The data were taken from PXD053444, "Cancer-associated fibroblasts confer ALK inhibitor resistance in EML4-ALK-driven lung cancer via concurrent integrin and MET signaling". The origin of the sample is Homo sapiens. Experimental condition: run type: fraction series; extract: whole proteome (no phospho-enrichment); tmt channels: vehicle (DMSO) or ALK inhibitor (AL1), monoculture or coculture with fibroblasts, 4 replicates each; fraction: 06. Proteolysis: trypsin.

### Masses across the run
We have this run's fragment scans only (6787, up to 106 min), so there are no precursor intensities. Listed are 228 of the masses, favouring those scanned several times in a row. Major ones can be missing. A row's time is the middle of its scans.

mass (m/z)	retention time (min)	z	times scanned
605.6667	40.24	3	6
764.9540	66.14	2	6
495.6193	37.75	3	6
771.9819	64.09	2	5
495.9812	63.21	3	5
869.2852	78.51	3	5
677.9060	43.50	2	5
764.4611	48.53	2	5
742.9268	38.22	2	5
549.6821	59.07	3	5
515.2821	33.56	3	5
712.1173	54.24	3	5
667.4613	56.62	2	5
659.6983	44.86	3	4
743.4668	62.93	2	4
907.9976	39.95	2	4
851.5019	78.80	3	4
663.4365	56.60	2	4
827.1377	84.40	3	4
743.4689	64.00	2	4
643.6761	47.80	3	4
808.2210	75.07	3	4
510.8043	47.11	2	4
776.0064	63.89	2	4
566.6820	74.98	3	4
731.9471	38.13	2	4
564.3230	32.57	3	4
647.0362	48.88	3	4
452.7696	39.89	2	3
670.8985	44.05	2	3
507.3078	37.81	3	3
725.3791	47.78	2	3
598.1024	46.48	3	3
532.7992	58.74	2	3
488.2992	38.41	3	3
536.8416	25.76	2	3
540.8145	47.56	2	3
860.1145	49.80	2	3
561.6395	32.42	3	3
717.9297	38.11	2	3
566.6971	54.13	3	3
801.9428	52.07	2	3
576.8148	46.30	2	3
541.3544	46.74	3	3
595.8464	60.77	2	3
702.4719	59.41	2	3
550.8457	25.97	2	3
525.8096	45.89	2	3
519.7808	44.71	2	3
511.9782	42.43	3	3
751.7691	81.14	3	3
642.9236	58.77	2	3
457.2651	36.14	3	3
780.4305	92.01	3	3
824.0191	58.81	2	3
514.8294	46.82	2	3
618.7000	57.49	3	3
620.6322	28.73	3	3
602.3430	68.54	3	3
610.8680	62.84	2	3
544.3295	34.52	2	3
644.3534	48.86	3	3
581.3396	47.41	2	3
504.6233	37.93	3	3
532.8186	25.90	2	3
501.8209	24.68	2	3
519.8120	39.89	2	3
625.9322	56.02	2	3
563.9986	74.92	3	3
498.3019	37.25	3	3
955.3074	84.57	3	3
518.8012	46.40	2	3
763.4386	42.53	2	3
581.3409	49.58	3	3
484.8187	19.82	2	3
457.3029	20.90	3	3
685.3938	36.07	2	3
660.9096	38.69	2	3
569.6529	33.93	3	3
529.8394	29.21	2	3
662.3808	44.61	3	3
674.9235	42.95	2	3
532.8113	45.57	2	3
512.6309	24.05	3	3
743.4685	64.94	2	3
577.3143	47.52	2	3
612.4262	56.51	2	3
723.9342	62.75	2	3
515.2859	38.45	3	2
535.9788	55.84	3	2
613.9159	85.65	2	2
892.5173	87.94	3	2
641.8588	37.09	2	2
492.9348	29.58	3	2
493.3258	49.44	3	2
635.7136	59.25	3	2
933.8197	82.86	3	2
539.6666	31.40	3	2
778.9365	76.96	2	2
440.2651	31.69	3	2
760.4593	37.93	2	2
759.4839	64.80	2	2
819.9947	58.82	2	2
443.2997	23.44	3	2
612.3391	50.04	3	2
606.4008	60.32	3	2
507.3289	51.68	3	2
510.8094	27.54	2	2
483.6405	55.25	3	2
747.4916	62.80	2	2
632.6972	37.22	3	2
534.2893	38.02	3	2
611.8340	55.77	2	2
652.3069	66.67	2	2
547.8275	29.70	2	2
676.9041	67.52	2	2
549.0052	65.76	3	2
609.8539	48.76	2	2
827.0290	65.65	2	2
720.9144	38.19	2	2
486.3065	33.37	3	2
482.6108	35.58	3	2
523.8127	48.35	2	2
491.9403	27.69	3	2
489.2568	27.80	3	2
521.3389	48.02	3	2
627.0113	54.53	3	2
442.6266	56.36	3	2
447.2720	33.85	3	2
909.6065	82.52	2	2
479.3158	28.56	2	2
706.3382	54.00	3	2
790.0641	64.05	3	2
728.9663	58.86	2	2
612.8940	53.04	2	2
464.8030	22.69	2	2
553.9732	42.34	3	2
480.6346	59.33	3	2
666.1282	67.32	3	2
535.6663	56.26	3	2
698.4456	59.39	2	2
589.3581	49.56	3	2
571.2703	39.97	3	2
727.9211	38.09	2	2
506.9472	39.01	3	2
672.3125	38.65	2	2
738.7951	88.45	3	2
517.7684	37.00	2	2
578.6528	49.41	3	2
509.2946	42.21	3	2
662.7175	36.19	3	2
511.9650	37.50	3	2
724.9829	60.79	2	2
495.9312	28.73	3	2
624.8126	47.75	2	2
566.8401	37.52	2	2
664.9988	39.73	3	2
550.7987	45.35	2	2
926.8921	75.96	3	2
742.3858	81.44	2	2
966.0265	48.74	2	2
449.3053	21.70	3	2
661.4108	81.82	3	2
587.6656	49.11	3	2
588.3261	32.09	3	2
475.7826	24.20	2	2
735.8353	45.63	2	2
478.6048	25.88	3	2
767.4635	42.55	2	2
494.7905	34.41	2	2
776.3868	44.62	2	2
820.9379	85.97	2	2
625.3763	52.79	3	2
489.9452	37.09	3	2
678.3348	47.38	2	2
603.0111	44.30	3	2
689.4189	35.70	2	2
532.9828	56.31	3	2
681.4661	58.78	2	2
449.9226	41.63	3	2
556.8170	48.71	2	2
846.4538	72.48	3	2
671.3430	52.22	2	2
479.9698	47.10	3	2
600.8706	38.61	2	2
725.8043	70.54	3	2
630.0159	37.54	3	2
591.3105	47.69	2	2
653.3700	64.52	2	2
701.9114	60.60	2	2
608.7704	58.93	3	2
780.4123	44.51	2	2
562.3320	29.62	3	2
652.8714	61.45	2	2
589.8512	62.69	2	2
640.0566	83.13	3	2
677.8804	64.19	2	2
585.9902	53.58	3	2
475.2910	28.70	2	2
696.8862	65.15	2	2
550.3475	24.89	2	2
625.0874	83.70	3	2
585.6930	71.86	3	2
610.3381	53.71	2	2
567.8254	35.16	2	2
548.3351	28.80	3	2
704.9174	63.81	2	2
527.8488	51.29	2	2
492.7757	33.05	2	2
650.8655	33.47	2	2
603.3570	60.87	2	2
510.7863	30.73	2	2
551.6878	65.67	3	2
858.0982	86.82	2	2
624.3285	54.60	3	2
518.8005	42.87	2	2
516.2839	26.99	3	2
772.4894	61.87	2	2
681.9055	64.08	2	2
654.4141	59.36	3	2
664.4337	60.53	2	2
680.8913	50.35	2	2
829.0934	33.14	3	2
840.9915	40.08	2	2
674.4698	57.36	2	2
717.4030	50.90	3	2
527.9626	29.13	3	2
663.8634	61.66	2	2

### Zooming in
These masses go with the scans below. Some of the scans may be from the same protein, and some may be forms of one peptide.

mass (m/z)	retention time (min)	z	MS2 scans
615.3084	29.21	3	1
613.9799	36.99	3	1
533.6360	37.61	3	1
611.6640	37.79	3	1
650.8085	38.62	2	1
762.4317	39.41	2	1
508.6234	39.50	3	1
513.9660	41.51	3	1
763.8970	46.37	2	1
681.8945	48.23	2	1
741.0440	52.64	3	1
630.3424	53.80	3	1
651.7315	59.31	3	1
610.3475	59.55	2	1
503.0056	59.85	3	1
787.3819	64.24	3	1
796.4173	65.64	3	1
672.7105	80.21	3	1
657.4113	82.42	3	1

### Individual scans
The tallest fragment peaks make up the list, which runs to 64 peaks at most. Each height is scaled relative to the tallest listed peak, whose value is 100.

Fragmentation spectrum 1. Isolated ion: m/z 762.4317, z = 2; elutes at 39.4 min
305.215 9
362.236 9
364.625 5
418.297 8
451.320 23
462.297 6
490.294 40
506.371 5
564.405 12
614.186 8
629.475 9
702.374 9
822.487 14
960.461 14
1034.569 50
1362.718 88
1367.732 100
Proposed peptide: [TMTpro]-GQPDEELK[TMTpro]
Assignment confidence: 85%
Annotation: cleaved tag = 305.215 | b1 = 362.236 | y1 = 451.320 | a2 = 462.297 | b2 = 490.294 | y2 = 564.405 | b4 = 702.374 | y4 = 822.487 | b6 = 960.461 | y6 = 1034.569

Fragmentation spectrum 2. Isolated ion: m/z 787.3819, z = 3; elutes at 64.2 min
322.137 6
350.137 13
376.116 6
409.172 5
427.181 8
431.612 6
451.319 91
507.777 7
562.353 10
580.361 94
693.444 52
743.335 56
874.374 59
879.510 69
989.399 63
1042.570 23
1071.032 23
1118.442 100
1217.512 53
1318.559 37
Proposed peptide: [TMTpro]-C[Carbamidomethyl]DYMDEVTYGELEK[TMTpro]
Assignment confidence: 99%
Annotation: internal TYG = 322.137 | internal YGE = 350.137 | internal MDE = 376.116 | y1 = 451.319 | y2-H2O = 562.353 | y2 = 580.361 | y3 = 693.444 | b3 = 743.335 | b4 = 874.374 | y5 = 879.510 | b5 = 989.399 | y6 = 1042.570 | b6 = 1118.442 | b7 = 1217.512 | b8 = 1318.559

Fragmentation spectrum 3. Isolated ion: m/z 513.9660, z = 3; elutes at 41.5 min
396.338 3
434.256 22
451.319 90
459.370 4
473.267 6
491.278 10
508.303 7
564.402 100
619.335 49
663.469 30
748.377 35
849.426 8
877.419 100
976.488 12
Proposed peptide: [TMTpro]-EGQEEVLK[TMTpro]
Assignment confidence: 99%
Annotation: b1 = 434.256 | y1 = 451.319 | b2-H2O = 473.267 | b2 = 491.278 | y2 = 564.402 | b3 = 619.335 | y3 = 663.469 | b4 = 748.377 | a5 = 849.426 | b5 = 877.419 | b6 = 976.488

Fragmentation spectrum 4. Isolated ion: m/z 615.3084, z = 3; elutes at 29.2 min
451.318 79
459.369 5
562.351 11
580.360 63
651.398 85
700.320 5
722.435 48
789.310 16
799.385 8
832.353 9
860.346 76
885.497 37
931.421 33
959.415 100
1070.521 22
Proposed peptide: C[Carbamidomethyl]PRC[Carbamidomethyl]SQAVYAAEK[TMTpro]
Assignment confidence: 99%
Annotation: y1 = 451.318 | y2-H2O = 562.351 | y2 = 580.360 | y3 = 651.398 | internal PRC[Carbamidomethyl]SQA = 700.320 | y4 = 722.435 | b6 = 789.310 | a7 = 832.353 | b7 = 860.346 | y5 = 885.497 | a8 = 931.421 | b8 = 959.415

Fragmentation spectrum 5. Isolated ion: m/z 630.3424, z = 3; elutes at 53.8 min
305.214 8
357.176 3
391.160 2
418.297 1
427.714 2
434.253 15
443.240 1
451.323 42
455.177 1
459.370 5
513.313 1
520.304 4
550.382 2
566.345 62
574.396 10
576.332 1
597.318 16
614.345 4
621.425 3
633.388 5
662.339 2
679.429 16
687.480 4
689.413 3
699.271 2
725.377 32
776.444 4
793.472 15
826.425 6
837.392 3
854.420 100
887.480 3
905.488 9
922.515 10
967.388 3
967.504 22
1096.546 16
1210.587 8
Proposed peptide: [TMTpro]-EYQEIENLDK[TMTpro]
Assignment confidence: 99%
Annotation: cleaved tag = 305.214 | internal IEN = 357.176 | b1 = 434.253 | y1 = 451.323 | y2 = 566.345 | b2 = 597.318 | y3 = 679.429 | b3 = 725.377 | y4-NH3 = 776.444 | y4 = 793.472 | a4 = 826.425 | b4-NH3 = 837.392 | b4 = 854.420 | y5-NH3 = 905.488 | y5 = 922.515 | b5 = 967.504 | b6 = 1096.546 | b7 = 1210.587

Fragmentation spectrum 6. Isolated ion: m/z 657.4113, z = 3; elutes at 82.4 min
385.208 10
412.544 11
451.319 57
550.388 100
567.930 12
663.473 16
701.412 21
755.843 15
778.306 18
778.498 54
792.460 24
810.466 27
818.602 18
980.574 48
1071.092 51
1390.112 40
Proposed peptide: [TMTpro]-VFSATLGLVDIVK[TMTpro]
Assignment confidence: 98%
Annotation: internal GLVD = 385.208 | y1 = 451.319 | y2 = 550.388 | y3 = 663.473 | y4 = 778.498 | b5-H2O = 792.460 | b5 = 810.466 | b7 = 980.574

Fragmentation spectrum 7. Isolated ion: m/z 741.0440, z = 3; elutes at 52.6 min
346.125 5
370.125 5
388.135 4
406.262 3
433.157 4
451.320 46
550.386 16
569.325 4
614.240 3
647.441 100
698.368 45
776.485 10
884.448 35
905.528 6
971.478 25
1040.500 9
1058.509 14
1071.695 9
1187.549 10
Proposed peptide: [TMTpro]-TYEWSSEEEEPVK[TMTpro]
Assignment confidence: 99%
Annotation: internal SEE = 346.125 | internal EEE-H2O = 370.125 | internal EEE = 388.135 | b1 = 406.262 | internal SSEE = 433.157 | y1 = 451.320 | y2 = 550.386 | b2 = 569.325 | y3 = 647.441 | b3 = 698.368 | y4 = 776.485 | b4 = 884.448 | y5 = 905.528 | b5 = 971.478 | b6-H2O = 1040.500 | b6 = 1058.509 | b7 = 1187.549

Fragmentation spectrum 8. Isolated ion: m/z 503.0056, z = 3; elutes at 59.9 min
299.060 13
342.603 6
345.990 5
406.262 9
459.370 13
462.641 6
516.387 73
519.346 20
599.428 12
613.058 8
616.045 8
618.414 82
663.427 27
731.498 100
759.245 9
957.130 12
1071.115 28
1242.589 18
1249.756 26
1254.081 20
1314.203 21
Proposed peptide: no reliable match

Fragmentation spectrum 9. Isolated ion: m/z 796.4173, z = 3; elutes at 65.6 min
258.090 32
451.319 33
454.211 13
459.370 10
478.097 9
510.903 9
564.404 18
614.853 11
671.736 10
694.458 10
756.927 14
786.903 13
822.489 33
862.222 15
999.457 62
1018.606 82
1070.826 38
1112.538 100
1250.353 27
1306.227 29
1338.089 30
Proposed peptide: [TMTpro]-SEEFSDLPC[Carbamidomethyl]PVEEIK[TMTpro]
Assignment confidence: 90%
Annotation: internal PC[Carbamidomethyl] = 258.090 | y1 = 451.319 | internal PC[Carbamidomethyl]PV = 454.211 | y2 = 564.404 | y4 = 822.489 | b6 = 999.457 | y6 = 1018.606 | b7 = 1112.538

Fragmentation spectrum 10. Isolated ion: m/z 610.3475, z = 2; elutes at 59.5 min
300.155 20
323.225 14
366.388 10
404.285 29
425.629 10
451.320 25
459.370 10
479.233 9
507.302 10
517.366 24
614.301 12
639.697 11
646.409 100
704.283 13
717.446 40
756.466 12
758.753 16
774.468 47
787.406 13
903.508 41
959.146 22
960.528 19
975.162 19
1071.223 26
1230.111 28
Proposed peptide: [TMTpro]-VLEAGEGQL
Assignment confidence: 99%
Annotation: y3-NH3 = 300.155 | b1 = 404.285 | b2 = 517.366 | b3 = 646.409 | b4 = 717.446 | b5 = 774.468 | b6 = 903.508 | b7 = 960.528

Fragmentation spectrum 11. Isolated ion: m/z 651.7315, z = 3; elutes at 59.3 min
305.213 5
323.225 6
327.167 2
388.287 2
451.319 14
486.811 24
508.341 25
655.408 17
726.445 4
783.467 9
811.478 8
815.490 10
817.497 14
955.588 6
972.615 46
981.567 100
Proposed peptide: [TMTpro]-VRLLADPTGAFGK[TMTpro]
Assignment confidence: 99%
Annotation: cleaved tag = 305.213 | internal PTGA = 327.167 | y1 = 451.319 | b6^2 = 486.811 | y2 = 508.341 | y3 = 655.408 | y4 = 726.445 | y5 = 783.467 | b6-NH3 = 955.588 | b6 = 972.615 | y7 = 981.567

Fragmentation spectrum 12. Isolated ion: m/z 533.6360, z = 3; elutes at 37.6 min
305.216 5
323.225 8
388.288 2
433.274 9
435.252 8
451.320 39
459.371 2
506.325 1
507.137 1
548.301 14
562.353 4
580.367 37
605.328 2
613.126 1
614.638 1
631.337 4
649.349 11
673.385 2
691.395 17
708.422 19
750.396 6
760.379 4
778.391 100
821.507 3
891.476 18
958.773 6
Proposed peptide: [TMTpro]-QDTELQEK[TMTpro]
Assignment confidence: 99%
Annotation: cleaved tag = 305.216 | b1 = 433.274 | y1 = 451.320 | b2 = 548.301 | y2-H2O = 562.353 | y2 = 580.367 | b3-H2O = 631.337 | b3 = 649.349 | y3-NH3 = 691.395 | y3 = 708.422 | a4 = 750.396 | b4-H2O = 760.379 | b4 = 778.391 | y4 = 821.507 | b5 = 891.476

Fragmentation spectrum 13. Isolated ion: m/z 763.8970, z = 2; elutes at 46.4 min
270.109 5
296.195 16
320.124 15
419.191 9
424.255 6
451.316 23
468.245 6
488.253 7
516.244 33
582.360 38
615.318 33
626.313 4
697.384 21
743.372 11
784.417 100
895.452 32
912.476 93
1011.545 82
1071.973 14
Proposed peptide: FGDPVVQSDMK[TMTpro]
Assignment confidence: 99%
Annotation: internal GDP = 270.109 | internal PVV = 296.195 | b3 = 320.124 | internal PVVQ = 424.255 | y1 = 451.316 | b5 = 516.244 | y2 = 582.360 | b6 = 615.318 | internal PVVQSD = 626.313 | y3 = 697.384 | b7 = 743.372 | y4 = 784.417 | y5-NH3 = 895.452 | y5 = 912.476 | y6 = 1011.545

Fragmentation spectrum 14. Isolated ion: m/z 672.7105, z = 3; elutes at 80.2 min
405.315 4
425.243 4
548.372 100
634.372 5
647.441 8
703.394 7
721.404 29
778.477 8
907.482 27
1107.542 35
Proposed peptide: [TMTpro]-TIDSWMSIMVPK[TMTpro]
Assignment confidence: 99%
Annotation: y2 = 548.372 | b3 = 634.372 | y3 = 647.441 | b4-H2O = 703.394 | b4 = 721.404 | y4 = 778.477 | b5 = 907.482 | b7-H2O = 1107.542

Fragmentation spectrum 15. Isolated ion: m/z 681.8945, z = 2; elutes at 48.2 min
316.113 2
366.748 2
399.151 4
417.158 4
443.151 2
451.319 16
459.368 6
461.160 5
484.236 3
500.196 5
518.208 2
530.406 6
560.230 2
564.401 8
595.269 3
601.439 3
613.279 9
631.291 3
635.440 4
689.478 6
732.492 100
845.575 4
Proposed peptide: TDAETLPALK[TMTpro]
Assignment confidence: 99%
Annotation: internal DAE = 316.113 | b4-H2O = 399.151 | b4 = 417.158 | y1 = 451.319 | b5-H2O = 500.196 | b5 = 518.208 | y2 = 564.401 | b6-H2O = 613.279 | b6 = 631.291 | y3 = 635.440 | y4 = 732.492 | y5 = 845.575

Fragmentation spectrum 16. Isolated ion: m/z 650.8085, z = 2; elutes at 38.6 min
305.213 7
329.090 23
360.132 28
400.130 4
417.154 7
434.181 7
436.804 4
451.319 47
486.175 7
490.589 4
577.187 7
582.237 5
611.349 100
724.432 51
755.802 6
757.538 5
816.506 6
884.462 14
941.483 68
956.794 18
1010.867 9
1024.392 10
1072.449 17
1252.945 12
Proposed peptide: C[Carbamidomethyl]AQGC[Carbamidomethyl]IC[Carbamidomethyl]K[TMTpro]
Assignment confidence: 99%
Annotation: cleaved tag = 305.213 | b3 = 360.132 | b4-NH3 = 400.130 | b4 = 417.154 | y1 = 451.319 | b5 = 577.187 | y2 = 611.349 | y3 = 724.432 | y4 = 884.462 | y5 = 941.483

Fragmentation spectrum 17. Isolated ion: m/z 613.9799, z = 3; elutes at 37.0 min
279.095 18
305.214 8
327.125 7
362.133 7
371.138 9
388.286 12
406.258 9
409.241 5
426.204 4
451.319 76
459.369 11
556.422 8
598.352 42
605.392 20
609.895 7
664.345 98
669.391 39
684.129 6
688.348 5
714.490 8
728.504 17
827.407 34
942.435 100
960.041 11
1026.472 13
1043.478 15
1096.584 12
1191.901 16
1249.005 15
Proposed peptide: [TMTpro]-TEEYDTQAM[Oxidation]K[TMTpro]
Assignment confidence: 99%
Annotation: internal YD = 279.095 | cleaved tag = 305.214 | b1 = 406.258 | y1 = 451.319 | y2 = 598.352 | y3-CH4SO = 605.392 | b3 = 664.345 | y3 = 669.391 | b4 = 827.407 | b5 = 942.435 | b6 = 1043.478

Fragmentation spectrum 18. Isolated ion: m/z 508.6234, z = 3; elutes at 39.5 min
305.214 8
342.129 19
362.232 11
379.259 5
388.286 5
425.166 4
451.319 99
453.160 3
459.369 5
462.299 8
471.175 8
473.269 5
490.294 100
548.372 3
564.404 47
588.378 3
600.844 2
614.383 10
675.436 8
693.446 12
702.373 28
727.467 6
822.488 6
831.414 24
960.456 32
Same neutral mass as scan 1, at another charge and at about the same time. The peaks in common include that scan's b1, b2, b4, b6, y1, y2 and y4.
Proposed peptide: [TMTpro]-GQPDEELK[TMTpro]
Assignment confidence: 90%
Annotation: cleaved tag = 305.214 | internal PDE = 342.129 | b1 = 362.232 | y1 = 451.319 | a2 = 462.299 | internal PDEE = 471.175 | b2-NH3 = 473.269 | b2 = 490.294 | y2 = 564.404 | y3-H2O = 675.436 | y3 = 693.446 | b4 = 702.373 | y4 = 822.488 | b5 = 831.414 | b6 = 960.456

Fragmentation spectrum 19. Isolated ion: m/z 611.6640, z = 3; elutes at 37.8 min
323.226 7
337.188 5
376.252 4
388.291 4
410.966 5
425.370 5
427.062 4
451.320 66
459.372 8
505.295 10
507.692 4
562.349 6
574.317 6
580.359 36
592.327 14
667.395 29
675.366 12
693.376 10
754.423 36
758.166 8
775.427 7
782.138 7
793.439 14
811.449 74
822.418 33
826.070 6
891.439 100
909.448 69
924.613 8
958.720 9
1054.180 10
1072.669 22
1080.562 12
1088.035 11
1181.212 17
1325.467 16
Proposed peptide: [TMTpro]-AESTESIGSSEK[TMTpro]
Assignment confidence: 99%
Annotation: b1 = 376.252 | y1 = 451.320 | b2 = 505.295 | y2-H2O = 562.349 | b3-H2O = 574.317 | y2 = 580.359 | b3 = 592.327 | y3 = 667.395 | b4-H2O = 675.366 | b4 = 693.376 | y4 = 754.423 | y5-H2O = 793.439 | y5 = 811.449 | b5 = 822.418 | b6-H2O = 891.439 | b6 = 909.448

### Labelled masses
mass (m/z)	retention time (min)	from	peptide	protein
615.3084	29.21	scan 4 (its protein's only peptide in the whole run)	C[Carbamidomethyl]PRC[Carbamidomethyl]SQAVYAAEK[TMTpro]	CSRP1 (rests on one peptide)
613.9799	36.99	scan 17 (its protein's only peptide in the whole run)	[TMTpro]-TEEYDTQAM[Oxidation]K[TMTpro]	CLPTM1L (rests on one peptide)
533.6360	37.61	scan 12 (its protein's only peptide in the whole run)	[TMTpro]-QDTELQEK[TMTpro]	CEP170 (rests on one peptide)
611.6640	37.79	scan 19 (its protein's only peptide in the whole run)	[TMTpro]-AESTESIGSSEK[TMTpro]	UPF3B (rests on one peptide)
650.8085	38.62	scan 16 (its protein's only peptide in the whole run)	C[Carbamidomethyl]AQGC[Carbamidomethyl]IC[Carbamidomethyl]K[TMTpro]	MT1X (or a close relative) (rests on one peptide)
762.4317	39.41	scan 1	[TMTpro]-GQPDEELK[TMTpro]	-
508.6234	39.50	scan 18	[TMTpro]-GQPDEELK[TMTpro]	-
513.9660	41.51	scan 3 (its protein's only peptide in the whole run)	[TMTpro]-EGQEEVLK[TMTpro]	SMARCC2 (rests on one peptide)
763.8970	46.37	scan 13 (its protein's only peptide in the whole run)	FGDPVVQSDMK[TMTpro]	HSPA1A (rests on one peptide)
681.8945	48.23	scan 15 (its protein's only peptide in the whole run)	TDAETLPALK[TMTpro]	PAPSS1 (rests on one peptide)
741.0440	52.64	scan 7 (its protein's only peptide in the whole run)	[TMTpro]-TYEWSSEEEEPVK[TMTpro]	ATL1 (rests on one peptide)
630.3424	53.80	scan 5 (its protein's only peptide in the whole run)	[TMTpro]-EYQEIENLDK[TMTpro]	ASDURF (rests on one peptide)
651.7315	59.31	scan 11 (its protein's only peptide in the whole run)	[TMTpro]-VRLLADPTGAFGK[TMTpro]	PRDX5 (rests on one peptide)
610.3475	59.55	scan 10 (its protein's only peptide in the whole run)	[TMTpro]-VLEAGEGQL	PAGE5 (rests on one peptide)
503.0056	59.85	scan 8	unknown	-
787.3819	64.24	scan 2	[TMTpro]-C[Carbamidomethyl]DYMDEVTYGELEK[TMTpro]	HNRNPUL2
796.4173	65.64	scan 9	[TMTpro]-SEEFSDLPC[Carbamidomethyl]PVEEIK[TMTpro]	BOD1L1
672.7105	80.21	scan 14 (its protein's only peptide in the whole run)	[TMTpro]-TIDSWMSIMVPK[TMTpro]	SERPINE2 (rests on one peptide)
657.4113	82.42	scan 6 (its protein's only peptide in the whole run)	[TMTpro]-VFSATLGLVDIVK[TMTpro]	PARP1 (rests on one peptide)